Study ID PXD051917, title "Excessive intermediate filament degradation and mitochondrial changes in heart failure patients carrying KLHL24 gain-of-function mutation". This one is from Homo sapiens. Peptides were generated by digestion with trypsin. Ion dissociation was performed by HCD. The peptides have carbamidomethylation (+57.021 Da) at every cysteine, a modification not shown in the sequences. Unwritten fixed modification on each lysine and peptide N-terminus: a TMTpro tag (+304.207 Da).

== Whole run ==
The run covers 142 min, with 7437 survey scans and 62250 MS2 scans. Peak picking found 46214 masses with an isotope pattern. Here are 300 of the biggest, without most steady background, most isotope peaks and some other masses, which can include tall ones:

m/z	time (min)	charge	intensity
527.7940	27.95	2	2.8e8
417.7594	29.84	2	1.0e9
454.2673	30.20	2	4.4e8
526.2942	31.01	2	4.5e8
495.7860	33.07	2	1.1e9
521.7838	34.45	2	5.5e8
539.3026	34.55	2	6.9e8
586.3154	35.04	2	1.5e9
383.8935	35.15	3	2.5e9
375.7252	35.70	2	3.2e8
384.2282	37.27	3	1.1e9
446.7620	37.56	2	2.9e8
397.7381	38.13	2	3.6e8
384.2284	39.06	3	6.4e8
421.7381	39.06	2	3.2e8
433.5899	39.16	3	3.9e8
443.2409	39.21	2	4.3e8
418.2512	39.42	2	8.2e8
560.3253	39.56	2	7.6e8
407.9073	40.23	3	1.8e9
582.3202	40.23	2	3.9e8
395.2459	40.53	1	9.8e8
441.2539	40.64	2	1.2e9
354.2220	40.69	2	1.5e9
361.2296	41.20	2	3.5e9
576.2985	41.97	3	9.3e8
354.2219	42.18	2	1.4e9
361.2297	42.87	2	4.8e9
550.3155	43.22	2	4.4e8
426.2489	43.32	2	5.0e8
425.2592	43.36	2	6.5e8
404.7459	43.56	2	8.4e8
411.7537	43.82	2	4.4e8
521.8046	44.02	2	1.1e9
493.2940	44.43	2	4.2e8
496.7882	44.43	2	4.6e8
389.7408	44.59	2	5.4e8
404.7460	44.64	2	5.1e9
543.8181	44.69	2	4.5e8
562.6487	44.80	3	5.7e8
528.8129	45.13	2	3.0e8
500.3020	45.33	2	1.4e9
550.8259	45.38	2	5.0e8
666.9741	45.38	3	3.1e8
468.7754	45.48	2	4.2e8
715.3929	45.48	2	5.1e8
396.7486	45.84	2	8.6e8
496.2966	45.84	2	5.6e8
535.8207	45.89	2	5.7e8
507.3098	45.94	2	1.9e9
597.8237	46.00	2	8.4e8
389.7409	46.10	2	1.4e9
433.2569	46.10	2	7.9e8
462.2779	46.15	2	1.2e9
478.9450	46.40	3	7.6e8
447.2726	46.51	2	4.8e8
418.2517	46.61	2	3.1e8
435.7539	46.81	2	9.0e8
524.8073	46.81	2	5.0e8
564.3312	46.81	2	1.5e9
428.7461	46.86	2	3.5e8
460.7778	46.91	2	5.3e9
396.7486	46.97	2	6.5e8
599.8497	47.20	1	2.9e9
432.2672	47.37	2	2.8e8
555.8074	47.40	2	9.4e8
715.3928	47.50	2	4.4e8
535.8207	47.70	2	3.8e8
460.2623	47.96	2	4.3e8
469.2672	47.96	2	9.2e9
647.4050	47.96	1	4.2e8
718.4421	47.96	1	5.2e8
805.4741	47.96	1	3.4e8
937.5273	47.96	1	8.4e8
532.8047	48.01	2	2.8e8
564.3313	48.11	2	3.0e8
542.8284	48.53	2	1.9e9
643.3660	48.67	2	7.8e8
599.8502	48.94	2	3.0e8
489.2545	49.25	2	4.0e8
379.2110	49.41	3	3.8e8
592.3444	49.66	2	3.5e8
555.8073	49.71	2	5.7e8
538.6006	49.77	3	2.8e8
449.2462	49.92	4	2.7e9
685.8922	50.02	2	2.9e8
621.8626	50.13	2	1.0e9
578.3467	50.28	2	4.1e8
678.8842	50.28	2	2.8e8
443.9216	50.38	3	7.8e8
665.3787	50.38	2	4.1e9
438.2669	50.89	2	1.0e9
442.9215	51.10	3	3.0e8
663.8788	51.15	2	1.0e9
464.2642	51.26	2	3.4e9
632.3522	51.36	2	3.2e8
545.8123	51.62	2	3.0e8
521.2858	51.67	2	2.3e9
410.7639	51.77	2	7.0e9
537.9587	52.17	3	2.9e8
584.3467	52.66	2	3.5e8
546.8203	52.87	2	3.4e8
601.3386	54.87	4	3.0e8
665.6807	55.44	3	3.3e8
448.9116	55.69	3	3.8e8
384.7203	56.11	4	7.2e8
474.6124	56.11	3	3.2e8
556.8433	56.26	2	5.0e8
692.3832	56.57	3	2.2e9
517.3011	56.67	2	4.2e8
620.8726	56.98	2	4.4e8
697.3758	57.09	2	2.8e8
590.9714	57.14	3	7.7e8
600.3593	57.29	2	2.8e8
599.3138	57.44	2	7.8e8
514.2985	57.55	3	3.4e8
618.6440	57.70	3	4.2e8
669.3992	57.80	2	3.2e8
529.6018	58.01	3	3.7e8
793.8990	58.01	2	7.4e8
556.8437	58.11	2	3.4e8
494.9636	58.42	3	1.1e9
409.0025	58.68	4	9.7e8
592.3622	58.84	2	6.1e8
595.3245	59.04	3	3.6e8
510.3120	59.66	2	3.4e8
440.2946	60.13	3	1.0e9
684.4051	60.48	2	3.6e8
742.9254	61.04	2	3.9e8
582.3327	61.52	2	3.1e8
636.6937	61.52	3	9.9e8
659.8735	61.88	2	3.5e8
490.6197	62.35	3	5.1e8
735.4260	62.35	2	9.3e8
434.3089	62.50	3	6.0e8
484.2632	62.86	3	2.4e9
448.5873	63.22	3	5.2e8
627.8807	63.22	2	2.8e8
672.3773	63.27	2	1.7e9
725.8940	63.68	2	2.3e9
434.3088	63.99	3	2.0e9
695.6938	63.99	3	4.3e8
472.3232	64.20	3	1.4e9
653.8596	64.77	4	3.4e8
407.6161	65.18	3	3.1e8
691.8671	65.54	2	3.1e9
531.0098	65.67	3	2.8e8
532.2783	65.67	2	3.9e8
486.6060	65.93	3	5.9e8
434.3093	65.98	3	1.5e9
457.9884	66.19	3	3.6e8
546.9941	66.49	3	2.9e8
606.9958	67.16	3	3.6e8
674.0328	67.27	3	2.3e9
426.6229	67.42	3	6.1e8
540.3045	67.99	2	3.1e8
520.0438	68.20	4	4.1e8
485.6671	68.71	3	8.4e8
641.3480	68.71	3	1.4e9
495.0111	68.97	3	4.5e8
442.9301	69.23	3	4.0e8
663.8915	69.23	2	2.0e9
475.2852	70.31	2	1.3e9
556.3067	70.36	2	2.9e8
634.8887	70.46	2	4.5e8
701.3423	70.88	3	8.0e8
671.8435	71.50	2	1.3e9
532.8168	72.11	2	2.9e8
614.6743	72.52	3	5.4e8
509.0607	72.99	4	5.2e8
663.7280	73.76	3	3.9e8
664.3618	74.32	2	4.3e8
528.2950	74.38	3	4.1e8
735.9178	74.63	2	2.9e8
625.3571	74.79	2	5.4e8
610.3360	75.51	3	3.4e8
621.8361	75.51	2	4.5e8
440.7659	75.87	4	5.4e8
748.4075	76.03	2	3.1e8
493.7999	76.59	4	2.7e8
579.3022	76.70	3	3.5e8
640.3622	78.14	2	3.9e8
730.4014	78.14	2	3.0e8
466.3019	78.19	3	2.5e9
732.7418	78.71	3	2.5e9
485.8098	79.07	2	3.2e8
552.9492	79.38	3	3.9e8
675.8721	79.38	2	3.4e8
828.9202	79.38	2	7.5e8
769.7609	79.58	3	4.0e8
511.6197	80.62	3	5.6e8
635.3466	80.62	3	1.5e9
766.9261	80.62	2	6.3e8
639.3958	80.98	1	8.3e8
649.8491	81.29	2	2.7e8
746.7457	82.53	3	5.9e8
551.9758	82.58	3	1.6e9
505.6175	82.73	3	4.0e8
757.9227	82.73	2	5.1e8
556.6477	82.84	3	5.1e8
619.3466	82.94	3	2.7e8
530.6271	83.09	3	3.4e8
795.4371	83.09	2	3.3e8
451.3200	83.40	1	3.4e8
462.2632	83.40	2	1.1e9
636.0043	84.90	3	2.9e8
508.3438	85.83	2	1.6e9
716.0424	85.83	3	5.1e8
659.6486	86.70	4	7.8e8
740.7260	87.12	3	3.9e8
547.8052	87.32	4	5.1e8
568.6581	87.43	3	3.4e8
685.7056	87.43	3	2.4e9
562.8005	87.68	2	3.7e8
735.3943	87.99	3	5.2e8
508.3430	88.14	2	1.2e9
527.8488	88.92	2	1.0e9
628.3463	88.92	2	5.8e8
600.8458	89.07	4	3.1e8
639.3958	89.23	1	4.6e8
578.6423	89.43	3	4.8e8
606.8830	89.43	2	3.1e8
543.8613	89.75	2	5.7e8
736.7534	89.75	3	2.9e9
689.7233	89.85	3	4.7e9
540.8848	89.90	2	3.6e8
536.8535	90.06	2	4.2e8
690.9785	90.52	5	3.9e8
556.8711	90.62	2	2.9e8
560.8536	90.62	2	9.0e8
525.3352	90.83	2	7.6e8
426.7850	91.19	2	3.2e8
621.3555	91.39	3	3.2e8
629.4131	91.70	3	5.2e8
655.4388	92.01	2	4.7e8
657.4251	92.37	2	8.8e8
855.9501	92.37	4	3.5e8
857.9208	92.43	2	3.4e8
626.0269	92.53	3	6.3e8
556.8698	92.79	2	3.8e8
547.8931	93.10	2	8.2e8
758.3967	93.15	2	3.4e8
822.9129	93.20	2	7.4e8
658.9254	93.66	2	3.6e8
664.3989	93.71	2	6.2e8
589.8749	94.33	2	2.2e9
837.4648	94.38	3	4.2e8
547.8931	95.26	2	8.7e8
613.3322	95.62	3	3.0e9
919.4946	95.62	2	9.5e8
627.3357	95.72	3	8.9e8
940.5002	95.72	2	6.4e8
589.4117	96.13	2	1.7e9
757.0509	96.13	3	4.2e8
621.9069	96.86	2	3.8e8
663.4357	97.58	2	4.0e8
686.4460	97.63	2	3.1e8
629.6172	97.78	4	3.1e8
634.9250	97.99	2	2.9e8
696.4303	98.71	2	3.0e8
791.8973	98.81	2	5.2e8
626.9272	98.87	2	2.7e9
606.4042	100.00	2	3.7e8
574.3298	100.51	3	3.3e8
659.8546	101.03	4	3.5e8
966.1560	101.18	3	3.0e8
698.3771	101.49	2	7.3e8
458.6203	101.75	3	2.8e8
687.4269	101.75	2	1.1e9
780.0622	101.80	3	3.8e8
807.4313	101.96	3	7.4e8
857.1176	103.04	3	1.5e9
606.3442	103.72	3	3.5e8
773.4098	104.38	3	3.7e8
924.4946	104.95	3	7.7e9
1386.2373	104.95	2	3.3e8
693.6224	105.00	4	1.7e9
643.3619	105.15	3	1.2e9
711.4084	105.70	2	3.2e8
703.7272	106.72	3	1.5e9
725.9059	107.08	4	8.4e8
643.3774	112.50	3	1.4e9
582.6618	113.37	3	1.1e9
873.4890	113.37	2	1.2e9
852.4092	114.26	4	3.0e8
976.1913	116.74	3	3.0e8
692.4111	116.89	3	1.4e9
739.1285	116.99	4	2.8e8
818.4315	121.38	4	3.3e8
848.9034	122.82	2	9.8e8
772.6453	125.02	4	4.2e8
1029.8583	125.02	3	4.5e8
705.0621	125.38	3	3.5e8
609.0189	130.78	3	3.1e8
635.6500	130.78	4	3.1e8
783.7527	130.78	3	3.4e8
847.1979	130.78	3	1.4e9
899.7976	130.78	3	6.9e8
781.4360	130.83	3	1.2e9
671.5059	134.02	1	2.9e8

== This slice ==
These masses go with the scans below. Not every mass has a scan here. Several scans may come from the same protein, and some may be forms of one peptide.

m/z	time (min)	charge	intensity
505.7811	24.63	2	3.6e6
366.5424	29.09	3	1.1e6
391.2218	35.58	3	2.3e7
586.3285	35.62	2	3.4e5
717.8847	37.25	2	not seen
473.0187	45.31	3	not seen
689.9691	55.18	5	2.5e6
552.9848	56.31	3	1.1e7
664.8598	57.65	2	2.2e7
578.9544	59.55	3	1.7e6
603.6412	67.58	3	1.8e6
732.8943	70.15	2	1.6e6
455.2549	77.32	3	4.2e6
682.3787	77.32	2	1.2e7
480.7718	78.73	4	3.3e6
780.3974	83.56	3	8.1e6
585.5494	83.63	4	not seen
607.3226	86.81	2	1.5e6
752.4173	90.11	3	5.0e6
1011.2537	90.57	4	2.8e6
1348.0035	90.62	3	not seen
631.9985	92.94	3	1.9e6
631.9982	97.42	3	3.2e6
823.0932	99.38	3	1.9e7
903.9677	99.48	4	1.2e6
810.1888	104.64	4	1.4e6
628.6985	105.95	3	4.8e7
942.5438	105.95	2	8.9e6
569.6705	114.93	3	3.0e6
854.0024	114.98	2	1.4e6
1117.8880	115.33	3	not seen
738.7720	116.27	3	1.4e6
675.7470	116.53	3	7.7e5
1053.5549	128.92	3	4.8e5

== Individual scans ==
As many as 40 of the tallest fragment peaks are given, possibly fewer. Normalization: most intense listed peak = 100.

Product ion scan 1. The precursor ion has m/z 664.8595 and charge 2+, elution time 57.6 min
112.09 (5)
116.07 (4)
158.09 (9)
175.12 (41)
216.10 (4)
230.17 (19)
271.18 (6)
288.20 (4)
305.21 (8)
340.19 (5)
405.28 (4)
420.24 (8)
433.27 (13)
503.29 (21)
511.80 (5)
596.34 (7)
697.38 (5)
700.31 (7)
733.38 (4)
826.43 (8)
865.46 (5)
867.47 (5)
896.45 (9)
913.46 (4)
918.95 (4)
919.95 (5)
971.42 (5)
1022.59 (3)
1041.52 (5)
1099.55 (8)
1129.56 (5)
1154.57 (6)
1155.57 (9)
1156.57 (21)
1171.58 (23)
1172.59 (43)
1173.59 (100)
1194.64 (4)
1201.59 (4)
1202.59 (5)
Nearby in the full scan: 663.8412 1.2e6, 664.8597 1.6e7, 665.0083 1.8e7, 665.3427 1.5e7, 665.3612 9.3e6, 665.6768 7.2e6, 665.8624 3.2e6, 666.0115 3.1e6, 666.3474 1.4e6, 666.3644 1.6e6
Matches:
* QYTESQLR, 0.99
Protein: TP53-binding protein 1 (TP53BP1, Q12888)
Matched peaks: 175.12: y1; 288.20: y2; 503.29: y4; 733.38: y6; 896.45: y7; 433.27: b1; 596.34: b2; 697.38: b3; 826.43: b4; 913.46: b5; 1041.52: b6; 158.09: y1-17; 271.18: y2-17; 405.28: a1; 112.09: R-17 immonium; 305.21: intact tag

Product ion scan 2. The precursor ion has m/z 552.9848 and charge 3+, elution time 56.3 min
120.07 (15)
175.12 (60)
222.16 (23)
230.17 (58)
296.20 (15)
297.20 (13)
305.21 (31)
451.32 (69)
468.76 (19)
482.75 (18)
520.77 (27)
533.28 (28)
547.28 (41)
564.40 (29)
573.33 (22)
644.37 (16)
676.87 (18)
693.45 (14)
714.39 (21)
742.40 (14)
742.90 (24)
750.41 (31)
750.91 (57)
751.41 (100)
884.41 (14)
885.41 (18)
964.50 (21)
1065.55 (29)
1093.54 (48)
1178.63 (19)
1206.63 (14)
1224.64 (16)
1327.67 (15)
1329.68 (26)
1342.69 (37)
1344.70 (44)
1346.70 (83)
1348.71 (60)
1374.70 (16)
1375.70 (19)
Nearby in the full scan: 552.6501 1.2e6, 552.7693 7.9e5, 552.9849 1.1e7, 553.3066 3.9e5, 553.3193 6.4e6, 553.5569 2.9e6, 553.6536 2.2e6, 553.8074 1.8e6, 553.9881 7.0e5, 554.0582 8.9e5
Matches:
* REASSEELK, 0.90
Protein: DnaJ homolog subfamily C member 11 (DNAJC11, Q9NVH1)
Matched peaks: 451.32: y1; 564.40: y2; 693.45: y3; 964.50: b6; 482.75: b6^2+; 1093.54: b7; 547.28: b7^2+; 1206.63: b8; 573.33: b2-17; 644.37: b3-17; 1065.55: a7; 1178.63: a8; 305.21: intact tag

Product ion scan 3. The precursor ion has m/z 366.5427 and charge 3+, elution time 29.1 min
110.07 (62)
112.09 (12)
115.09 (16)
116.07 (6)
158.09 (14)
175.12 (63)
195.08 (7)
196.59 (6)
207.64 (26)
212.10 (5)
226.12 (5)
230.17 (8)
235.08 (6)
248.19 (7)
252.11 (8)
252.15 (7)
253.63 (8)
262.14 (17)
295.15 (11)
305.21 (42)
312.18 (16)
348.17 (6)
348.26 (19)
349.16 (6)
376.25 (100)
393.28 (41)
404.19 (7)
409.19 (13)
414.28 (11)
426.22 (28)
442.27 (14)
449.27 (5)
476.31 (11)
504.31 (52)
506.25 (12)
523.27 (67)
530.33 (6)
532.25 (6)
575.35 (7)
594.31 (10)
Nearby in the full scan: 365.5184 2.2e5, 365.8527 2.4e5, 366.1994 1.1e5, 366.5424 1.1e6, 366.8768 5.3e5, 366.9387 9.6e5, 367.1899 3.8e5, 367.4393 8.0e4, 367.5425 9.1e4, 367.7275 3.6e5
Matches:
* AQAPNHR, 0.99
Protein: GRB10-interacting GYF protein 1 (GIGYF1, O75420)
Matched peaks: 175.12: y1; 312.18: y2; 426.22: y3; 523.27: y4; 262.14: y4^2+; 594.31: y5; 376.25: b1; 504.31: b2; 575.35: b3; 158.09: y1-17; 295.15: y2-17; 409.19: y3-17; 506.25: y4-17; 253.63: y4-17^2+; 348.26: a1; 476.31: a2; 212.10: internal-PN; 252.11: internal-NH; 349.16: internal-PNH; 110.07: H immonium; 112.09: R-17 immonium; 305.21: intact tag

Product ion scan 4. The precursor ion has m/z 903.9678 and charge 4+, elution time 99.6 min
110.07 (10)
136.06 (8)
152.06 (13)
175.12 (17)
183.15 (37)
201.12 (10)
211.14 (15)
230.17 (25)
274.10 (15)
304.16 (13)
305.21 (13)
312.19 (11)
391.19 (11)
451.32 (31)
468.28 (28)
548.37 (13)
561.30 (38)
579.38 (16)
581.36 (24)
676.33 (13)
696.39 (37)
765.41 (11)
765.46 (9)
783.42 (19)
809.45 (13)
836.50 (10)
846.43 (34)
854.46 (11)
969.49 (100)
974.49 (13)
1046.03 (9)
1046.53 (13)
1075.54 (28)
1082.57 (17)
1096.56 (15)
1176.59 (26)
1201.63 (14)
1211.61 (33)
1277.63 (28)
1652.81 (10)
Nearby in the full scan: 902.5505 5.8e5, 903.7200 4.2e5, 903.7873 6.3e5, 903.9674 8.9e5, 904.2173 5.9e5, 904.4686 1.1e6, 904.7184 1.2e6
Matches:
* YIDSADLEPITSQEEPVRYHEAWQK, 0.99
Protein: CTP synthase 1 (CTPS1, P17812)
Matched peaks: 451.32: y1; 579.38: y2; 765.46: y3; 836.50: y4; 809.45: y10^2+; 1046.03: y14^2+; 1096.56: y15^2+; 1201.63: y17^2+; 468.28: b1; 581.36: b2; 696.39: b3; 783.42: b4; 854.46: b5; 969.49: b6; 1082.57: b7; 1211.61: b8; 765.41: b4-18; 183.15: internal-PI-28; 211.14: internal-PI; 274.10: internal-DSA; 312.19: internal-PIT; 110.07: H immonium; 305.21: intact tag; 1046.53: y14^2+ 13C

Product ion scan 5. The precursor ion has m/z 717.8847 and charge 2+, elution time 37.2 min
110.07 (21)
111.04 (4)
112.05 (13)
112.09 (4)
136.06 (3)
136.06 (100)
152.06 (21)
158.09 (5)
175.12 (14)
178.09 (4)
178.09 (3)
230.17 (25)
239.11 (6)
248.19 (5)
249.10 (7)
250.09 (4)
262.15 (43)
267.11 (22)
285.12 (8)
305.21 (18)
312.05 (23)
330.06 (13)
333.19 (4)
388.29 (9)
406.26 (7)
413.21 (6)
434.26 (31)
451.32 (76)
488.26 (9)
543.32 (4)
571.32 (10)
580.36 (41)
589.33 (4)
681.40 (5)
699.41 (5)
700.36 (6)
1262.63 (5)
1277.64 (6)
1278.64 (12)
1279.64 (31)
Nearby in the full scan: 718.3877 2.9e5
Matches:
* ASASGQQPAASR, 0.90
Protein: Trinucleotide repeat-containing gene 6C protein (TNRC6C, Q9HCJ0)
Matched peaks: 175.12: y1; 262.15: y2; 333.19: y3; 158.09: y1-17; 112.09: R-17 immonium; 305.21: intact tag

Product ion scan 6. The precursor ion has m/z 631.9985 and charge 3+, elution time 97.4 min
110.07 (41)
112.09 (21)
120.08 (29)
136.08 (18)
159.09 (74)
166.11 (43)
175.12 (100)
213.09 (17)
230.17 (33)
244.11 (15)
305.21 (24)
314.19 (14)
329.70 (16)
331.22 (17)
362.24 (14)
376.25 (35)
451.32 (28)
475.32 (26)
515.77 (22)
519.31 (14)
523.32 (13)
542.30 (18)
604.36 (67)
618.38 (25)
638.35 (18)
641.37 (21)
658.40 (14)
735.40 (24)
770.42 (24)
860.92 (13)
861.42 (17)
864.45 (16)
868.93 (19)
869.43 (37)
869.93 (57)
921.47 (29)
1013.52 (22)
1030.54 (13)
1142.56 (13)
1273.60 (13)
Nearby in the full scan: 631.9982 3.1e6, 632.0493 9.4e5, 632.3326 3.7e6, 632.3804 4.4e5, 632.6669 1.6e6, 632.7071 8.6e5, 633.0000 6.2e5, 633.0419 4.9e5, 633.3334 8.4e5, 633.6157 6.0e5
Matches:
* GLEMEGWEVVERR, 0.99
Protein: DnaJ homolog subfamily C member 11 (DNAJC11, Q9NVH1)
Matched peaks: 175.12: y1; 331.22: y2; 166.11: y2^2+; 658.40: y5; 329.70: y5^2+; 1030.54: y8; 515.77: y8^2+; 362.24: b1; 475.32: b2; 604.36: b3; 735.40: b4; 864.45: b5; 921.47: b6; 314.19: y2-17; 542.30: y4-17; 641.37: y5-17; 770.42: y6-17; 1013.52: y8-17; 1142.56: y9-17; 1273.60: y10-17; 244.11: internal-GW; 112.09: R-17 immonium; 159.09: W immonium; 305.21: intact tag

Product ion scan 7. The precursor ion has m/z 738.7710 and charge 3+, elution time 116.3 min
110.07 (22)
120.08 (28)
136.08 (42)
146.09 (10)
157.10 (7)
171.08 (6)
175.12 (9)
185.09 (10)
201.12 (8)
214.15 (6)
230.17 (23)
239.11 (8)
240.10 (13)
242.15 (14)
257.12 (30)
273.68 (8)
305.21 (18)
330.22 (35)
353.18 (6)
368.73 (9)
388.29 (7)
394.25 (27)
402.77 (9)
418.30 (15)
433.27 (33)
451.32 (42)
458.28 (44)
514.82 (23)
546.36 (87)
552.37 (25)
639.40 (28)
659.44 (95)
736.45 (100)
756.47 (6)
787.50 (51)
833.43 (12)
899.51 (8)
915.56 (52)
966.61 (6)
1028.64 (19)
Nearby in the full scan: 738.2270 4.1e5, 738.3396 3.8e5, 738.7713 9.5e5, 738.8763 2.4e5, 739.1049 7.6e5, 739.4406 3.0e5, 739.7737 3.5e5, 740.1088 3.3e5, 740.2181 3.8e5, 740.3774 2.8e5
Matches:
* QLLQQLVTSYPSTK, 0.99
Protein: Integrator complex subunit 7 (INTS7, Q9NVH2)
Matched peaks: 451.32: y1; 552.37: y2; 639.40: y3; 736.45: y4; 368.73: y4^2+; 899.51: y5; 433.27: b1; 546.36: b2; 659.44: b3; 787.50: b4; 915.56: b5; 1028.64: b6; 157.10: internal-PS-28; 185.09: internal-PS; 201.12: internal-VT; 214.15: internal-LQ-28; 242.15: internal-LQ; 257.12: internal-QQ; 136.08: Y immonium; 305.21: intact tag

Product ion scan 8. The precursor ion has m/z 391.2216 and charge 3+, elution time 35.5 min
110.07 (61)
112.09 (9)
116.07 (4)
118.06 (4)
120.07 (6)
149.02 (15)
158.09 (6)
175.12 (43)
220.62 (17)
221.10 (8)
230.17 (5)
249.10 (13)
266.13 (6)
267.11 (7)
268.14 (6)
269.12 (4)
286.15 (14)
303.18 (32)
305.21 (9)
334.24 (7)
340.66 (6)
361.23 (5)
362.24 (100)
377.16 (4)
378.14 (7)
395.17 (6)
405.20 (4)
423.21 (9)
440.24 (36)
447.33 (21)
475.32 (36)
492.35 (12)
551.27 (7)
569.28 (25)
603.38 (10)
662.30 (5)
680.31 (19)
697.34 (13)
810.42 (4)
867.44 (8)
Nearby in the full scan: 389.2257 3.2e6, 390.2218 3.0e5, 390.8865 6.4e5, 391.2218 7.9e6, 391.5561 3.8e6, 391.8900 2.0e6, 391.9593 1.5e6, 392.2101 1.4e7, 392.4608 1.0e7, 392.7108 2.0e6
Matches:
* GLQEHQR, 0.99
Protein: Mitochondrial inner membrane protein Mpv17 (MPV17, P39210)
Matched peaks: 175.12: y1; 303.18: y2; 440.24: y3; 220.62: y3^2+; 569.28: y4; 697.34: y5; 810.42: y6; 362.24: b1; 475.32: b2; 603.38: b3; 158.09: y1-17; 286.15: y2-17; 423.21: y3-17; 551.27: y4-18; 680.31: y5-17; 340.66: y5-17^2+; 334.24: a1; 447.33: a2; 249.10: internal-EH-18; 266.13: internal-HQ; 267.11: internal-EH; 377.16: internal-QEH-18; 395.17: internal-QEH; 110.07: H immonium; 112.09: R-17 immonium; 305.21: intact tag

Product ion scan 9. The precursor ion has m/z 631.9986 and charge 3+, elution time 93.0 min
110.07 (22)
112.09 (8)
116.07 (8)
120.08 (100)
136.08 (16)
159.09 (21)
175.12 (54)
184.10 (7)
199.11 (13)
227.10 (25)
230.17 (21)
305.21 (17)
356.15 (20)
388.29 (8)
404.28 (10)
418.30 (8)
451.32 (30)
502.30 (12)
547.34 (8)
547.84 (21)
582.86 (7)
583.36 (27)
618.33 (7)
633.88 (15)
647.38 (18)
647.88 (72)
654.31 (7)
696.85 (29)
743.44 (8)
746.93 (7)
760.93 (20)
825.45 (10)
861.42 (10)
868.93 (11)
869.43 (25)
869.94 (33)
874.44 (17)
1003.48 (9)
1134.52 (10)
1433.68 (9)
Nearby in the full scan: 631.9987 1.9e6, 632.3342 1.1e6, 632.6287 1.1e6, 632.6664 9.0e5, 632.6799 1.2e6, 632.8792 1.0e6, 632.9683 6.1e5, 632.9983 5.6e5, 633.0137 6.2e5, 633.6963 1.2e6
Matches:
* RGLEMEGWEVVER, 0.99
Protein: DnaJ homolog subfamily C member 11 (DNAJC11, Q9NVH1)
Matched peaks: 175.12: y1; 502.30: y4; 874.44: y7; 1003.48: y8; 1134.52: y9; 1433.68: y12; 696.85: b9^2+; 743.44: b4-17; 112.09: R-17 immonium; 159.09: W immonium; 305.21: intact tag

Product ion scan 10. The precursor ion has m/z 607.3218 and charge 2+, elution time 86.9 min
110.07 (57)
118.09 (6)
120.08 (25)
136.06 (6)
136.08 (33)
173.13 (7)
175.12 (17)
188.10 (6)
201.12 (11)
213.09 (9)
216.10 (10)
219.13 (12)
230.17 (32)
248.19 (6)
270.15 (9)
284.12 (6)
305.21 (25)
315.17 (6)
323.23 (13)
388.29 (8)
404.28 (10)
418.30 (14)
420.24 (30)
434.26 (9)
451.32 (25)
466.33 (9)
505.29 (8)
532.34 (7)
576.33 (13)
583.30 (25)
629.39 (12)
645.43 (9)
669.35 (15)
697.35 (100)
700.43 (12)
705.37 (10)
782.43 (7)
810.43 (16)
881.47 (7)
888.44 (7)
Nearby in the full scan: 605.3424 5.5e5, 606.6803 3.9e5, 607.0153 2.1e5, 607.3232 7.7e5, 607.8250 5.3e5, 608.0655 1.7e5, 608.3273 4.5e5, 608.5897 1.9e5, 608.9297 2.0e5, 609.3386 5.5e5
Matches:
* DYNIANTV, 0.99
Protein: E3 ubiquitin-protein ligase RNF13 (RNF13, O43567)
Matched peaks: 118.09: y1; 219.13: y2; 420.24: b1; 583.30: b2; 697.35: b3; 810.43: b4; 881.47: b5; 201.12: y2-18; 315.17: y3-18; 669.35: a3; 782.43: a4; 188.10: internal-NT-28; 216.10: internal-NT; 136.08: Y immonium; 305.21: intact tag

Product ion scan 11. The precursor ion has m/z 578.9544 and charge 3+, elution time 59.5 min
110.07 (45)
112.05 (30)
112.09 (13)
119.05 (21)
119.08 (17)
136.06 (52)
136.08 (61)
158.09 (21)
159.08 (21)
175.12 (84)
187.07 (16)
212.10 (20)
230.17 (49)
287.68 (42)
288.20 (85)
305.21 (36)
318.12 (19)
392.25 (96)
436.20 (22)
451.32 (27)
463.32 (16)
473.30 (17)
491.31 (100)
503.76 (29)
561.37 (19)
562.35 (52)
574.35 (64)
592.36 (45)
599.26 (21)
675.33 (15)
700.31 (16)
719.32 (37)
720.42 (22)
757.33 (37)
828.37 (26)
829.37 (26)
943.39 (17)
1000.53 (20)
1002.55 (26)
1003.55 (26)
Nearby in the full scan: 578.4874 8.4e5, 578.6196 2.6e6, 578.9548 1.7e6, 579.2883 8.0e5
Matches:
* SVTQADAGTYTCR as its M+1 isotope, 0.99
Protein: Kin of IRRE-like protein 1 (KIRREL1, Q96J84)
Matched peaks: 175.12: y1; 436.20: y3; 599.26: y4; 700.31: y5; 757.33: y6; 828.37: y7; 943.39: y8; 392.25: b1; 491.31: b2; 592.36: b3; 720.42: b4; 158.09: y1-17; 318.12: y2-17; 473.30: b2-18; 574.35: b3-18; 463.32: a2; 159.08: internal-GT; 187.07: internal-AD; 112.09: R-17 immonium; 136.08: Y immonium; 305.21: intact tag; 829.37: y7 13C

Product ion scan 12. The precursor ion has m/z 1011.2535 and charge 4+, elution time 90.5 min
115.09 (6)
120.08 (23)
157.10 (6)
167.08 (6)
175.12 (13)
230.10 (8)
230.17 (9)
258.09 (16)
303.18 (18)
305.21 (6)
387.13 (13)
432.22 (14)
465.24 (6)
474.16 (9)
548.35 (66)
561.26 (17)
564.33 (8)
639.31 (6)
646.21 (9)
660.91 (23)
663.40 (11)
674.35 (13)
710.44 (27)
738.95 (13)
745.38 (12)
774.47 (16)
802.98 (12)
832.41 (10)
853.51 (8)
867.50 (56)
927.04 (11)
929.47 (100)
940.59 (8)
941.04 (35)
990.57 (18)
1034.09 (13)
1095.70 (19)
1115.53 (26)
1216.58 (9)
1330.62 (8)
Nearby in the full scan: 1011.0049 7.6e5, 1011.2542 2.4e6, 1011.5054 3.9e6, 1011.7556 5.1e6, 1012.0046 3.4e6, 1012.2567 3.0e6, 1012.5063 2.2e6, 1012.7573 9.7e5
Matches:
* SATVKPGAVGAGEFVSPCESGDNTGEPSALEEQR, 0.99
Protein: TP53-binding protein 1 (TP53BP1, Q12888)
Matched peaks: 175.12: y1; 303.18: y2; 432.22: y3; 561.26: y4; 674.35: y5; 745.38: y6; 832.41: y7; 929.47: y8; 465.24: y8^2+; 1115.53: y10; 1216.58: y11; 1330.62: y12; 564.33: b3; 663.40: b4; 1095.70: b5; 548.35: b5^2+; 660.91: b8^2+; 710.44: b9^2+; 738.95: b10^2+; 774.47: b11^2+; 802.98: b12^2+; 867.50: b13^2+; 941.04: b14^2+; 990.57: b15^2+; 1034.09: b16^2+; 157.10: internal-VG; 230.10: internal-PC-28; 258.09: internal-PC; 387.13: internal-PCE; 474.16: internal-SPCE; 646.21: internal-PCESGD; 120.08: F immonium; 305.21: intact tag

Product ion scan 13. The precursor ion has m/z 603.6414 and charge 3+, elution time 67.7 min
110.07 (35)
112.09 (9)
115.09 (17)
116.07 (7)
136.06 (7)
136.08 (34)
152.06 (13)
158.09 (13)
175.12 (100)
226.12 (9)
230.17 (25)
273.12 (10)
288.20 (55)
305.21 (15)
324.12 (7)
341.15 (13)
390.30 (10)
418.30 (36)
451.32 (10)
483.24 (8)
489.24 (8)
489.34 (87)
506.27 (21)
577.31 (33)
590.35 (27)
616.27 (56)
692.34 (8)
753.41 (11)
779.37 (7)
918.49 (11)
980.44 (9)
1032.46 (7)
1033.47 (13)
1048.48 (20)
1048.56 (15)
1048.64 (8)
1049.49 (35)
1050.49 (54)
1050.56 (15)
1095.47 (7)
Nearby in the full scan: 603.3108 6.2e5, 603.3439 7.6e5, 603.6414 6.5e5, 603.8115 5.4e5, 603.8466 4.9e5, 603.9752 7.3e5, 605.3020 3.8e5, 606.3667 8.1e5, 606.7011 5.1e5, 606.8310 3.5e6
Matches:
* LAPQN[Deamidated]GGSSDAPAYR, 0.90
Protein: Torsin-1A-interacting protein 1 (TOR1AIP1, Q5JTV8)
Matched peaks: 175.12: y1; 506.27: y4; 577.31: y5; 692.34: y6; 779.37: y7; 980.44: y10; 1095.47: y11; 418.30: b1; 489.34: b2; 158.09: y1-17; 489.24: y4-17; 390.30: a1; 226.12: internal-PQ; 341.15: internal-PQN[Deamidated]; 112.09: R-17 immonium; 136.08: Y immonium; 305.21: intact tag

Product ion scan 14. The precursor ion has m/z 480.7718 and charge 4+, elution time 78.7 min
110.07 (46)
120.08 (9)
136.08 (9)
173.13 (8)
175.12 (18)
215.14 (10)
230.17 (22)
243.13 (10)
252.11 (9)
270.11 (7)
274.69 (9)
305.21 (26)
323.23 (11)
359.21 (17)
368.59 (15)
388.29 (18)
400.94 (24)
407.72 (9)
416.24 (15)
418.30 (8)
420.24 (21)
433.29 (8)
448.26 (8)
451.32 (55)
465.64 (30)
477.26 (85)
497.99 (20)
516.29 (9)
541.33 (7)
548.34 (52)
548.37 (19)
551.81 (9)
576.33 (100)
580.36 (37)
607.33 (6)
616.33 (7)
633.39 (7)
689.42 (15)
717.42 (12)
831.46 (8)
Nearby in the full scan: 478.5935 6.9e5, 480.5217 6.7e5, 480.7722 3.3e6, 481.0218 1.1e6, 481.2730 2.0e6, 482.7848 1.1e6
Matches:
* DGVIEASINHEK, 0.99
Protein: 26S proteasome non-ATPase regulatory subunit 3 (PSMD3, O43242)
Matched peaks: 451.32: y1; 580.36: y2; 717.42: y3; 359.21: y3^2+; 831.46: y4; 416.24: y4^2+; 516.29: y6^2+; 551.81: y7^2+; 616.33: y8^2+; 420.24: b1; 477.26: b2; 576.33: b3; 689.42: b4; 407.72: y4-17^2+; 607.33: y8-18^2+; 548.34: a3; 215.14: internal-IE-28; 243.13: internal-IE; 252.11: internal-NH; 110.07: H immonium; 305.21: intact tag

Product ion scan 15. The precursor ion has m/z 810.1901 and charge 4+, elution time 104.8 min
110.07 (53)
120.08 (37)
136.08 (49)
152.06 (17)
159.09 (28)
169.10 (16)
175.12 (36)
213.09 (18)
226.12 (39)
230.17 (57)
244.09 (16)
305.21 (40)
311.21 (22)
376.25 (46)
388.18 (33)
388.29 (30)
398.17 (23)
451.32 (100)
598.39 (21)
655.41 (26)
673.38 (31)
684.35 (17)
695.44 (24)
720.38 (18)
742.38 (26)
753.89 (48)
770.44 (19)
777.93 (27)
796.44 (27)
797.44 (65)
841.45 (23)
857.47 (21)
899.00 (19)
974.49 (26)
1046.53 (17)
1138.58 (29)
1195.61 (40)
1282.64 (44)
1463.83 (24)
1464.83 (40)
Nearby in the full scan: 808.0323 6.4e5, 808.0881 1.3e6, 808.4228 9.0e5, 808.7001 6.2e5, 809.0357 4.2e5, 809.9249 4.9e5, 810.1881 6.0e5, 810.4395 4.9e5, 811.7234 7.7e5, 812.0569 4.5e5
Matches:
* ATQDSDTVKLEVDQELSN[Deamidated]GFK, 0.90
Protein: Torsin-1A-interacting protein 1 (TOR1AIP1, Q5JTV8)
Matched peaks: 451.32: y1; 598.39: y2; 655.41: y3; 770.44: y4; 857.47: y5; 376.25: b1; 720.38: b4; 777.93: b9^2+; 899.00: b11^2+; 120.08: F immonium; 305.21: intact tag

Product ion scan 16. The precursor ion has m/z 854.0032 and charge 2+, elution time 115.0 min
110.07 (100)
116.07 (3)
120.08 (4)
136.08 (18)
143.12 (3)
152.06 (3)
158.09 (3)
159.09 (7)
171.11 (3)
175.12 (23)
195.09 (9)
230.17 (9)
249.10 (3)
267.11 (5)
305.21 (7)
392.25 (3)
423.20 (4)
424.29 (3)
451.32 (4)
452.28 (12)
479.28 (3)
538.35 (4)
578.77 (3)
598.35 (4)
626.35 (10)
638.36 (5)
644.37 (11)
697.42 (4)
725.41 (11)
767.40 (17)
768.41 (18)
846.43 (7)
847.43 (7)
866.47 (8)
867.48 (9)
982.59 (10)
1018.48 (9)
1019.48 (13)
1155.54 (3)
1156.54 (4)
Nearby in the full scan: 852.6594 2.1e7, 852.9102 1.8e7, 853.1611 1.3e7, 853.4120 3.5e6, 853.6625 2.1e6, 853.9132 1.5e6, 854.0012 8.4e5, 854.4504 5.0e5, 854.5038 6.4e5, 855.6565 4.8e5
Matches:
* SSFVPSLFSK, 0.90
Protein: Caspase-7 (CASP7, P55210)
Matched peaks: 451.32: y1; 538.35: y2; 982.59: y6; 392.25: b1; 479.28: b2; 626.35: b3; 725.41: b4; 598.35: a3; 697.42: a4; 120.08: F immonium; 305.21: intact tag
Another precursor seems to contribute: FWEVISDEHGIDPTGTYHGDSDLQLDR (4+, m/z 852.41): 175.12: y1; 638.36: b2; 644.37: y5; 767.40: b3; 846.43: y7; 866.47: b4; 1018.48: y9; 1155.54: y10

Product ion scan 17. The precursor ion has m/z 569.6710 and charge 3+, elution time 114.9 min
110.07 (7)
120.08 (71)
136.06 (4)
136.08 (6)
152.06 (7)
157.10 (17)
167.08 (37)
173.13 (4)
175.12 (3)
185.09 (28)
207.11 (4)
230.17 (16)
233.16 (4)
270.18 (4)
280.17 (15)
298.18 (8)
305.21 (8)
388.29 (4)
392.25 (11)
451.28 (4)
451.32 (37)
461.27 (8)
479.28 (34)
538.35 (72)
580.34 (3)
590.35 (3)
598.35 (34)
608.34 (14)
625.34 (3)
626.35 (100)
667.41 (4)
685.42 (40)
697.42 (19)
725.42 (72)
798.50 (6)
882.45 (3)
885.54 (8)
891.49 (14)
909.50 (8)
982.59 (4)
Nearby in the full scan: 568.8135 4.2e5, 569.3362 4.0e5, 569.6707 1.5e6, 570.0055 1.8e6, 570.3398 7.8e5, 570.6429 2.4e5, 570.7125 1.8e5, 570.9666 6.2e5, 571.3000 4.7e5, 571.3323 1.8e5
The same neutral mass as scan 16, at another charge and at about the same time. The peaks in common include that scan's b1, b2, b3, b4, y1, y2 and y6.
Matches:
* SSFVPSLFSK, 0.99
Protein: Caspase-7 (CASP7, P55210)
Matched peaks: 451.32: y1; 538.35: y2; 685.42: y3; 798.50: y4; 885.54: y5; 982.59: y6; 392.25: b1; 479.28: b2; 626.35: b3; 725.42: b4; 909.50: b6; 667.41: y3-18; 461.27: b2-18; 608.34: b3-18; 891.49: b6-18; 451.28: a2; 598.35: a3; 697.42: a4; 157.10: internal-PS-28; 167.08: internal-PS-18; 185.09: internal-PS; 280.17: internal-PSL-18; 298.18: internal-PSL; 120.08: F immonium; 305.21: intact tag

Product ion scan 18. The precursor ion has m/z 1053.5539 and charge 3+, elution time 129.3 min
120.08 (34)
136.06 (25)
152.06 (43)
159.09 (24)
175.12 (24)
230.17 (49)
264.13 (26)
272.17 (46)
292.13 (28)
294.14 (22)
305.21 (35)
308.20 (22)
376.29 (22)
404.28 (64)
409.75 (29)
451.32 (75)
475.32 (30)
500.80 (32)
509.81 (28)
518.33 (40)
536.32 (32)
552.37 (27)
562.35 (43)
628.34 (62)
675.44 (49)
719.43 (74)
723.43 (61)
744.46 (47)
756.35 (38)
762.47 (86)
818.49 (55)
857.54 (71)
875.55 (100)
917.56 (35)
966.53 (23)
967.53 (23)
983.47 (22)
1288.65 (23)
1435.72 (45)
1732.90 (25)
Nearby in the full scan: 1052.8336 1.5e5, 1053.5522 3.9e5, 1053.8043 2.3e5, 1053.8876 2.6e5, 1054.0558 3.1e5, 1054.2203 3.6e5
Matches: no reliable match

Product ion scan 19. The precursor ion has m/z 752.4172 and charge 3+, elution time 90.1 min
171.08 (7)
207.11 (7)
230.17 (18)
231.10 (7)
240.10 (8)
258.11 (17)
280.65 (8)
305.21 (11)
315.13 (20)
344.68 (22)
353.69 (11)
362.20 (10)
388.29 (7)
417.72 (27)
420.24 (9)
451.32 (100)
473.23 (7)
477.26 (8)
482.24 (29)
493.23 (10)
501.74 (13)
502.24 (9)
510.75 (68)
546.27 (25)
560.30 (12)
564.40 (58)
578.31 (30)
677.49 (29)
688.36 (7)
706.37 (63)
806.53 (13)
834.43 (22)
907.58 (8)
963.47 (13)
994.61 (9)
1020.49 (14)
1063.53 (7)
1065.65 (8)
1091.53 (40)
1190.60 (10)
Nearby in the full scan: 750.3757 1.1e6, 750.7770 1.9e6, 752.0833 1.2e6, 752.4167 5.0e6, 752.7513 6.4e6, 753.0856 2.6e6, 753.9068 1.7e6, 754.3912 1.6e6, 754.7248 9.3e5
Matches:
* DGTQQEGAVASTELLK, 0.99
Protein: Kin of IRRE-like protein 1 (KIRREL1, Q96J84)
Matched peaks: 451.32: y1; 564.40: y2; 677.49: y3; 806.53: y4; 907.58: y5; 994.61: y6; 1065.65: y7; 420.24: b1; 477.26: b2; 578.31: b3; 706.37: b4; 834.43: b5; 963.47: b6; 1020.49: b7; 1091.53: b8; 1190.60: b9; 560.30: b3-18; 688.36: b4-18; 1063.53: a8; 231.10: internal-TE; 240.10: internal-QE-18; 258.11: internal-QE; 315.13: internal-QEG; 305.21: intact tag

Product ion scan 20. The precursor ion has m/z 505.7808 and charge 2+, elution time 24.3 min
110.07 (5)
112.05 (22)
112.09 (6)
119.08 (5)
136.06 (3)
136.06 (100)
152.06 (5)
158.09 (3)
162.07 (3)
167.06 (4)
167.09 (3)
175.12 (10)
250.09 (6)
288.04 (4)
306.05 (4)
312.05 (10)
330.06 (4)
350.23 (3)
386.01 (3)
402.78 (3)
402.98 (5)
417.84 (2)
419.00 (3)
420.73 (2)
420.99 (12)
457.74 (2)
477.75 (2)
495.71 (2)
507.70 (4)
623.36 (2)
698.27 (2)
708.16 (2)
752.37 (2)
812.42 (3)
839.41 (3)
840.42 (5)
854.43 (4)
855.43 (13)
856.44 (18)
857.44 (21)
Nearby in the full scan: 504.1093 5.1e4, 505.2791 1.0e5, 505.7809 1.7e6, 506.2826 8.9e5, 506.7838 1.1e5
Matches: unknown

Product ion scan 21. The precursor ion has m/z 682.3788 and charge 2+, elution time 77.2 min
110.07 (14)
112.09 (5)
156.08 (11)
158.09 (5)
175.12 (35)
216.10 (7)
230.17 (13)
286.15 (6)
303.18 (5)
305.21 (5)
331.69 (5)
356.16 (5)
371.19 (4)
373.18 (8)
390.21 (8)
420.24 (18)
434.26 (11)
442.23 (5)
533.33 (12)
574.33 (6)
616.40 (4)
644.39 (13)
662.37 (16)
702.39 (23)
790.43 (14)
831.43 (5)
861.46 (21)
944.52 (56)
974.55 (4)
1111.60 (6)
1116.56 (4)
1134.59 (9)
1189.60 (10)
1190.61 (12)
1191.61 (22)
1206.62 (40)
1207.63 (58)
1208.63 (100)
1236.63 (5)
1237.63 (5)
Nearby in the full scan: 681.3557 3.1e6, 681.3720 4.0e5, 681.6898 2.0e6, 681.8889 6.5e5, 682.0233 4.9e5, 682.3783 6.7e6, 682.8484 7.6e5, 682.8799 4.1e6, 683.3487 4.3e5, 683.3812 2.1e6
Matches:
* DLEQAISQR, 0.99
Protein: Transcription factor p65 (RELA, Q04206)
Matched peaks: 175.12: y1; 303.18: y2; 390.21: y3; 574.33: y5; 702.39: y6; 831.43: y7; 944.52: y8; 420.24: b1; 533.33: b2; 662.37: b3; 790.43: b4; 861.46: b5; 974.55: b6; 158.09: y1-17; 286.15: y2-17; 373.18: y3-17; 371.19: internal-LEQ; 442.23: internal-LEQA; 112.09: R-17 immonium; 305.21: intact tag

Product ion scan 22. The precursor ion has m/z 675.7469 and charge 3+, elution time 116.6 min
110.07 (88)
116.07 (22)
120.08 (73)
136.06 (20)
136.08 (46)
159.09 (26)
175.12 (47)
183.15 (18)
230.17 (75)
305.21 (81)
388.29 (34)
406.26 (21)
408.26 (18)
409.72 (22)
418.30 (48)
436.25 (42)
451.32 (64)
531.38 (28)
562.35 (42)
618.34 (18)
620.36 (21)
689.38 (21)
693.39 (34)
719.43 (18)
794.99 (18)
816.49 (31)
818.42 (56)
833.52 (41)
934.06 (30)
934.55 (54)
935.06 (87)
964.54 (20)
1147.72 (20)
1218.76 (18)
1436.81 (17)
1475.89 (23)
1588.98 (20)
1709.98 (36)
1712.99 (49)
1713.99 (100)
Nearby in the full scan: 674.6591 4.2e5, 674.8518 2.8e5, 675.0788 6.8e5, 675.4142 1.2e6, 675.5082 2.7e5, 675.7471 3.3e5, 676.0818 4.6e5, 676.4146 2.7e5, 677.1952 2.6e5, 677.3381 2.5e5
Matches:
* MLGSLASIIPERK as its M+2 isotope, 0.85
Protein: Integrator complex subunit 7 (INTS7, Q9NVH2)
Matched peaks: 451.32: y1; 833.52: y4; 436.25: b1; 693.39: b4; 964.54: b7; 816.49: y4-17; 408.26: a1; 305.21: intact tag

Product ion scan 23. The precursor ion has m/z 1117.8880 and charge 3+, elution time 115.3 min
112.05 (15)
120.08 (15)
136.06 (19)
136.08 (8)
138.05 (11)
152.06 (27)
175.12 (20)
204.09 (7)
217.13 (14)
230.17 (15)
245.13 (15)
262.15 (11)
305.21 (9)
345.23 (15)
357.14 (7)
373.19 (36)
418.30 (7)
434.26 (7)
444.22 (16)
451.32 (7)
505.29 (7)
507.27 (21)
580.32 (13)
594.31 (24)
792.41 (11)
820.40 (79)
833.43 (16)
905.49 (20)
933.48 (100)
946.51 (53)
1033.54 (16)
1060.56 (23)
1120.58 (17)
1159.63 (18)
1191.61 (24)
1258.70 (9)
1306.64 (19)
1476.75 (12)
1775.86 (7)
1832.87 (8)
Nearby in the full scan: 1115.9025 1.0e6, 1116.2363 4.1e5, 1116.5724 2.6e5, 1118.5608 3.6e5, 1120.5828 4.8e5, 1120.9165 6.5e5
Matches:
* SDSPEIPFQAAAGPSDGLDASSPGNSFVGLR as its M+1 isotope, 0.90
Protein: TP53-binding protein 1 (TP53BP1, Q12888)
Matched peaks: 175.12: y1; 345.23: y3; 946.51: y9; 1033.54: y10; 1120.58: y11; 1191.61: y12; 1306.64: y13; 1476.75: y15; 1775.86: y18; 1832.87: y19; 507.27: b2; 594.31: b3; 820.40: b5; 933.48: b6; 792.41: a5; 905.49: a6; 217.13: internal-PF-28; 245.13: internal-PF; 357.14: internal-GPSD; 373.19: internal-PFQ; 444.22: internal-PFQA; 120.08: F immonium; 305.21: intact tag

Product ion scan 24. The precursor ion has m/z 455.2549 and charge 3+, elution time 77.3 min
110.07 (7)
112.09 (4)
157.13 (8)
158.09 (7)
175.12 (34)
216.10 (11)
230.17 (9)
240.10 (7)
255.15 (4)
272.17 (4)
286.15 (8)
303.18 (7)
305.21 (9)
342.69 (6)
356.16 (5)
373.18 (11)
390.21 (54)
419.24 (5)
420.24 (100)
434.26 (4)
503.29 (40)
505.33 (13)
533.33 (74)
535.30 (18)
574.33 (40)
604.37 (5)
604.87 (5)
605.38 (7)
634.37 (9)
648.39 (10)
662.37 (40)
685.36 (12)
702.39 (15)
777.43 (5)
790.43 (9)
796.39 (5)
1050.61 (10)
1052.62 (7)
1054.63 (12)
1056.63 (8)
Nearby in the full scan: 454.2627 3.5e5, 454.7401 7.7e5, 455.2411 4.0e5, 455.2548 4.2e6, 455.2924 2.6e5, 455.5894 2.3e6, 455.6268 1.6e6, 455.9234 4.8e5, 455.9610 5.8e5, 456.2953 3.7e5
Same neutral mass as scan 21, in a different charge state and at about the same time. Recurring here: scan 21's b2, b3, b4, y1, y2, y3, y5 and y6.
Matches:
* DLEQAISQR, 0.99
Protein: Transcription factor p65 (RELA, Q04206)
Matched peaks: 175.12: y1; 303.18: y2; 390.21: y3; 503.29: y4; 574.33: y5; 702.39: y6; 420.24: b1; 533.33: b2; 662.37: b3; 790.43: b4; 158.09: y1-17; 286.15: y2-17; 373.18: y3-17; 685.36: y6-17; 342.69: y6-18^2+; 505.33: a2; 634.37: a3; 216.10: internal-SQ; 112.09: R-17 immonium; 305.21: intact tag

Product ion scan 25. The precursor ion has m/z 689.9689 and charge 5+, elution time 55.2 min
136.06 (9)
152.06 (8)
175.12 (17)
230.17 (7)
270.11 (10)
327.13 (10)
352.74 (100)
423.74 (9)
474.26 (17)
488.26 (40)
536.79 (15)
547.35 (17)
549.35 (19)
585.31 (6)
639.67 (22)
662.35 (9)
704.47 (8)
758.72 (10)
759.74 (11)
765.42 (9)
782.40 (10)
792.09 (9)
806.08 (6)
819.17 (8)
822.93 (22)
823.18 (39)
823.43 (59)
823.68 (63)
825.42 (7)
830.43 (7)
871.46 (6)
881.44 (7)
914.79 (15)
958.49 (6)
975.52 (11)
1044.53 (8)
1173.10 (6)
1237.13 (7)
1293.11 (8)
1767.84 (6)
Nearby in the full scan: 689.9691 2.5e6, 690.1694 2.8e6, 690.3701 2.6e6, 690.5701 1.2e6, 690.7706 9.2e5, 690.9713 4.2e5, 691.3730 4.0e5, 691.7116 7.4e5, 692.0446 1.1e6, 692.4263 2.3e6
Matches:
* QRQEEPPPGPQRPDQSAAAAGPGDPKR, 0.99
Protein: Telomerase RNA component interacting RNase (TRIR, Q9BQ61)
Matched peaks: 175.12: y1; 704.47: y3; 352.74: y3^2+; 765.42: y13^2+; 822.93: y14^2+; 871.46: y15^2+; 759.74: y20^3+; 792.09: y21^3+; 423.74: b4^2+; 975.52: b5; 488.26: b5^2+; 536.79: b6^2+; 585.31: b7^2+; 662.35: b9^2+; 639.67: b14^3+; 758.72: b18^3+; 1173.10: b19^2+; 782.40: b19^3+; 806.08: b20^3+; 1237.13: b21^2+; 914.79: b24^3+; 958.49: b5-17; 270.11: internal-PGD; 327.13: internal-GPGD

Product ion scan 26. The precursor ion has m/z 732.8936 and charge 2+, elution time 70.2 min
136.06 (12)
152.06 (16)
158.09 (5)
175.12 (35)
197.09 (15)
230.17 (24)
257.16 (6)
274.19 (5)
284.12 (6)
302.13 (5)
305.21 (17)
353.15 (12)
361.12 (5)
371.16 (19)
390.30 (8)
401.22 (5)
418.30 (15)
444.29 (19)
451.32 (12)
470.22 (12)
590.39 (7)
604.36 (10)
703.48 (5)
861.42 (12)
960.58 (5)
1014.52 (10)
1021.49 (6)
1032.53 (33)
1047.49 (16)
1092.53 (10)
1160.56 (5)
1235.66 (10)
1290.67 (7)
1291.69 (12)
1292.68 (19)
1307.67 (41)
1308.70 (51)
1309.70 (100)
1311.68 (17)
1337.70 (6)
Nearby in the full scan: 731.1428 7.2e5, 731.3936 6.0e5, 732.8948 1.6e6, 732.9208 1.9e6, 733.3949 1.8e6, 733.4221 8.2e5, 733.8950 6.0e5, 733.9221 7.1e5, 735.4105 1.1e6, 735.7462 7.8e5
Matches:
* LGEQCEAVVR, 0.99
Protein: Integrator complex subunit 7 (INTS7, Q9NVH2)
Matched peaks: 175.12: y1; 274.19: y2; 444.29: y4; 861.42: y7; 1047.49: y9; 418.30: b1; 604.36: b3; 1021.49: b6; 1092.53: b7; 1290.67: b9; 158.09: y1-17; 257.16: y2-17; 390.30: a1; 361.12: internal-CEA; 305.21: intact tag; 1291.69: b9 13C

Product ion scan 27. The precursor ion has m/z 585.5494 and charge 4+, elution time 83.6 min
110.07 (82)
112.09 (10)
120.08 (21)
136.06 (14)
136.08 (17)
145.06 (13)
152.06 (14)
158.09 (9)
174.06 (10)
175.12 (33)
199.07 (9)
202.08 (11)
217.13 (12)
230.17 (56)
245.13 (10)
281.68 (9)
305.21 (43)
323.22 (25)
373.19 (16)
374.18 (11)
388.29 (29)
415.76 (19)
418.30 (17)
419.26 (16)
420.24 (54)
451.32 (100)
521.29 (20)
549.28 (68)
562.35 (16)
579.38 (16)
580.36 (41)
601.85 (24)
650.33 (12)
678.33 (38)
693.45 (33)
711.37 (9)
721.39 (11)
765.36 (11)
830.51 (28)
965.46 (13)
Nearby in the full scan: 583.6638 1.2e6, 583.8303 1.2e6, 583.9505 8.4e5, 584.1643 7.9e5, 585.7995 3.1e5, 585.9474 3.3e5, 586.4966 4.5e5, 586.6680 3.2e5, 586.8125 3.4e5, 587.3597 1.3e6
Matches:
* DEESGGGSNPFQHLEK, 0.99
Protein: Coatomer subunit gamma-1 (COPG1, Q9Y678)
Matched peaks: 451.32: y1; 580.36: y2; 693.45: y3; 830.51: y4; 415.76: y4^2+; 601.85: y7^2+; 420.24: b1; 549.28: b2; 678.33: b3; 765.36: b4; 562.35: y2-18; 281.68: y2-18^2+; 521.29: a2; 650.33: a3; 145.06: internal-SG; 202.08: internal-SN; 217.13: internal-PF-28; 245.13: internal-PF; 373.19: internal-PFQ; 110.07: H immonium; 120.08: F immonium; 305.21: intact tag

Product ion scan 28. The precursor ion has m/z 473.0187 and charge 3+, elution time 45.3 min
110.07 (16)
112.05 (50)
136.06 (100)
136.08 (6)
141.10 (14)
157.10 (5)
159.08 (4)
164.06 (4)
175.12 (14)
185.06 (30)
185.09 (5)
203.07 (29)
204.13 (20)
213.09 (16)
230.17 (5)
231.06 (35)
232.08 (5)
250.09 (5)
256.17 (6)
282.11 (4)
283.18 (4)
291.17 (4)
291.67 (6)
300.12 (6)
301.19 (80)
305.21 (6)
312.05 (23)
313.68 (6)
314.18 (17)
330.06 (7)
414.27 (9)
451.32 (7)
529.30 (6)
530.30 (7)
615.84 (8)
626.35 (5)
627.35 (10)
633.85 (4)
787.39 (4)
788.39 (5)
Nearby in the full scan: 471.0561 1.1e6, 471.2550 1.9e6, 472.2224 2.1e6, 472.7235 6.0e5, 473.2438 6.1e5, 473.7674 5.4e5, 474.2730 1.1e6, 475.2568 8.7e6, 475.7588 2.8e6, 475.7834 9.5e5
Matches: unidentified

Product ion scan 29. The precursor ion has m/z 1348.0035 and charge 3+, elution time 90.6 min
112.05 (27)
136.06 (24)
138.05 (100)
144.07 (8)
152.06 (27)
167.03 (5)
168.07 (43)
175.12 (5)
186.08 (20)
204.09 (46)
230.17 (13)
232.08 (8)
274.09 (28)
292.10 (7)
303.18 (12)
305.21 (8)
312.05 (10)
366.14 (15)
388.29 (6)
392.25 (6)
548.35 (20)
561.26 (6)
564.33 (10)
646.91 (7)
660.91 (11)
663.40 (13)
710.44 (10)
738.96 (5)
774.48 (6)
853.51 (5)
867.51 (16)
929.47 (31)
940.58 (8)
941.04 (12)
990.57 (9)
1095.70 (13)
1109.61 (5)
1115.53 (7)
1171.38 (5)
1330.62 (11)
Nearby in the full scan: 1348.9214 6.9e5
The same neutral mass as scan 12, at another charge and at about the same time. The peaks in common include that scan's b14^2+, b15^2+, y1, y2, y4, y8, y10 and y12.
Matches:
* SATVKPGAVGAGEFVSPCESGDNTGEPSALEEQR, 0.99
Protein: TP53-binding protein 1 (TP53BP1, Q12888)
Matched peaks: 175.12: y1; 303.18: y2; 561.26: y4; 929.47: y8; 1115.53: y10; 1330.62: y12; 392.25: b1; 564.33: b3; 663.40: b4; 1095.70: b5; 548.35: b5^2+; 660.91: b8^2+; 710.44: b9^2+; 738.96: b10^2+; 774.48: b11^2+; 867.51: b13^2+; 941.04: b14^2+; 990.57: b15^2+; 305.21: intact tag

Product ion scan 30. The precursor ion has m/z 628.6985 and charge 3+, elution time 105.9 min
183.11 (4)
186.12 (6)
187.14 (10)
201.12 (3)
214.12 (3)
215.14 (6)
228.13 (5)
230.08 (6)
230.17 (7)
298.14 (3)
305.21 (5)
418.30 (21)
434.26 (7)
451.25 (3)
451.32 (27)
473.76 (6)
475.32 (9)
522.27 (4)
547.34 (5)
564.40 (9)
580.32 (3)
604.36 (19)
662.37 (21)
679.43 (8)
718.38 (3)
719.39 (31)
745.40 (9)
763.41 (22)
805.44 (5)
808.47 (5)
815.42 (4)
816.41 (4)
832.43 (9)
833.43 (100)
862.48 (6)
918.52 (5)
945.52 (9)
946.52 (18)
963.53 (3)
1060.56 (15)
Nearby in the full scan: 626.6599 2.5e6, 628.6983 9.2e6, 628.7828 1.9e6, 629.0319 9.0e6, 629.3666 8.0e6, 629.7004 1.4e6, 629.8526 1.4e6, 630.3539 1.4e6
Matches:
* ELDTVTLEDIK, 0.99
Protein: 26S proteasome non-ATPase regulatory subunit 3 (PSMD3, O43242)
Matched peaks: 451.32: y1; 564.40: y2; 679.43: y3; 808.47: y4; 434.26: b1; 547.34: b2; 662.37: b3; 763.41: b4; 862.48: b5; 963.53: b6; 745.40: b4-18; 945.52: b6-18; 305.21: intact tag

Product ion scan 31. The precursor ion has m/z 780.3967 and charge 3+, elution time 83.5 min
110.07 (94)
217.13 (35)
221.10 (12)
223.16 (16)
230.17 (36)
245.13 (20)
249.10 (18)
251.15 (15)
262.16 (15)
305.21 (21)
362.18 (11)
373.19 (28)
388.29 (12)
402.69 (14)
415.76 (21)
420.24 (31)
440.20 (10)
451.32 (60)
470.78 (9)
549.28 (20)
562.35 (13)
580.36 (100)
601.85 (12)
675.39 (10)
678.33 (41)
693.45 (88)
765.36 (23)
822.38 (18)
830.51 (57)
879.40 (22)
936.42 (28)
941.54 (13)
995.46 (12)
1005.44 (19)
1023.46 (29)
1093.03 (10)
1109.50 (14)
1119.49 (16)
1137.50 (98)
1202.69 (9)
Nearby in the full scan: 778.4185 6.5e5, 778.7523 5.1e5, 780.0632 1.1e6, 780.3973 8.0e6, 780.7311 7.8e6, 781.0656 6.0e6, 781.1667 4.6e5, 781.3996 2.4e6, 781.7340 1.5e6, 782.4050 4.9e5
The same neutral mass as scan 27, at another charge and at about the same time. Shared peaks include scan 27's b3, b4, y1, y2, y3, y4, y4^2+ and y7^2+.
Matches:
* DEESGGGSNPFQHLEK, 0.99
Protein: Coatomer subunit gamma-1 (COPG1, Q9Y678)
Matched peaks: 451.32: y1; 580.36: y2; 693.45: y3; 830.51: y4; 415.76: y4^2+; 1202.69: y7; 601.85: y7^2+; 420.24: b1; 549.28: b2; 678.33: b3; 765.36: b4; 822.38: b5; 879.40: b6; 936.42: b7; 1023.46: b8; 1137.50: b9; 562.35: y2-18; 941.54: y5-17; 470.78: y5-18^2+; 1005.44: b8-18; 1119.49: b9-18; 995.46: a8; 1109.50: a9; 217.13: internal-PF-28; 223.16: internal-HL-28; 245.13: internal-PF; 251.15: internal-HL; 373.19: internal-PFQ; 110.07: H immonium; 305.21: intact tag

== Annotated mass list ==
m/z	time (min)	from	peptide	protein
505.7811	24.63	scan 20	no label	-
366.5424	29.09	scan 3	AQAPNHR	GIGYF1
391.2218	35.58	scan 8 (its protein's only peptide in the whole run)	GLQEHQR	MPV17 (rests on one peptide)
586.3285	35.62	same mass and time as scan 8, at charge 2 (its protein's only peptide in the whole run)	GLQEHQR	MPV17 (rests on one peptide)
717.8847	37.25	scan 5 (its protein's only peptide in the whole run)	ASASGQQPAASR	TNRC6C (rests on one peptide)
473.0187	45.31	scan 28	no label	-
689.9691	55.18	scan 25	QRQEEPPPGPQRPDQSAAAAGPGDPKR	TRIR
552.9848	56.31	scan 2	REASSEELK	DNAJC11
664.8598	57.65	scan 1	QYTESQLR	TP53BP1
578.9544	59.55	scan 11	SVTQADAGTYTCR as its M+1 isotope	KIRREL1
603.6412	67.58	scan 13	LAPQN[Deamidated]GGSSDAPAYR	TOR1AIP1
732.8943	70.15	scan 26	LGEQCEAVVR	INTS7
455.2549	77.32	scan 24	DLEQAISQR	RELA
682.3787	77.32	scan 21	DLEQAISQR	RELA
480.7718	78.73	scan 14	DGVIEASINHEK	PSMD3
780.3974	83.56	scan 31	DEESGGGSNPFQHLEK	COPG1
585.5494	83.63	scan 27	DEESGGGSNPFQHLEK	COPG1
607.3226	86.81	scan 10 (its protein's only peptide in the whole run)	DYNIANTV	RNF13 (rests on one peptide)
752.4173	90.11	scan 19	DGTQQEGAVASTELLK	KIRREL1
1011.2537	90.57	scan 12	SATVKPGAVGAGEFVSPCESGDNTGEPSALEEQR	TP53BP1
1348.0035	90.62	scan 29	SATVKPGAVGAGEFVSPCESGDNTGEPSALEEQR	TP53BP1
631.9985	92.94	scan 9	RGLEMEGWEVVER	DNAJC11
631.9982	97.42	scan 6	GLEMEGWEVVERR	DNAJC11
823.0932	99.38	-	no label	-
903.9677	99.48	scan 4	YIDSADLEPITSQEEPVRYHEAWQK	CTPS1
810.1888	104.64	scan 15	ATQDSDTVKLEVDQELSN[Deamidated]GFK	TOR1AIP1
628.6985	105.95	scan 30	ELDTVTLEDIK	PSMD3
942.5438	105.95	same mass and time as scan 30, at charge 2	ELDTVTLEDIK	PSMD3
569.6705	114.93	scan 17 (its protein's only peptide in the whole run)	SSFVPSLFSK	CASP7 (rests on one peptide)
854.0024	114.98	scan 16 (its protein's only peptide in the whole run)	SSFVPSLFSK	CASP7 (rests on one peptide)
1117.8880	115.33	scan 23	SDSPEIPFQAAAGPSDGLDASSPGNSFVGLR as its M+1 isotope	TP53BP1
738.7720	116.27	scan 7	QLLQQLVTSYPSTK	INTS7
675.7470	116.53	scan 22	MLGSLASIIPERK as its M+2 isotope	INTS7
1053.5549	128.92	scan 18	no label	-

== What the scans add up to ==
- Scans 1, 12, 23 and 29: 3 peptides of TP53-binding protein 1 (TP53BP1, Q12888). These scans cover residues 1460-1490, 1686-1719 and 1774-1781 of its 1972 residues.
- Scans 2, 6 and 9: 3 peptides of DnaJ homolog subfamily C member 11 (DNAJC11, Q9NVH1). These scans cover residues 23-31 and 84-97 of its 559 residues.
- Scans 7, 22 and 26: 3 peptides of Integrator complex subunit 7 (INTS7, Q9NVH2). These scans cover residues 38-47, 125-137 and 216-229 of its 962 residues.
- Scans 11 and 19: 2 peptides of Kin of IRRE-like protein 1 (KIRREL1, Q96J84). These scans cover residues 159-174 and 360-372 of its 757 residues.
- Scans 13 and 15: 2 peptides of Torsin-1A-interacting protein 1 (TOR1AIP1, Q5JTV8). These scans cover residues 32-46 and 450-470 of its 583 residues.
- Scans 14 and 30: 2 peptides of 26S proteasome non-ATPase regulatory subunit 3 (PSMD3, O43242). These scans cover residues 66-76 and 444-455 of its 534 residues.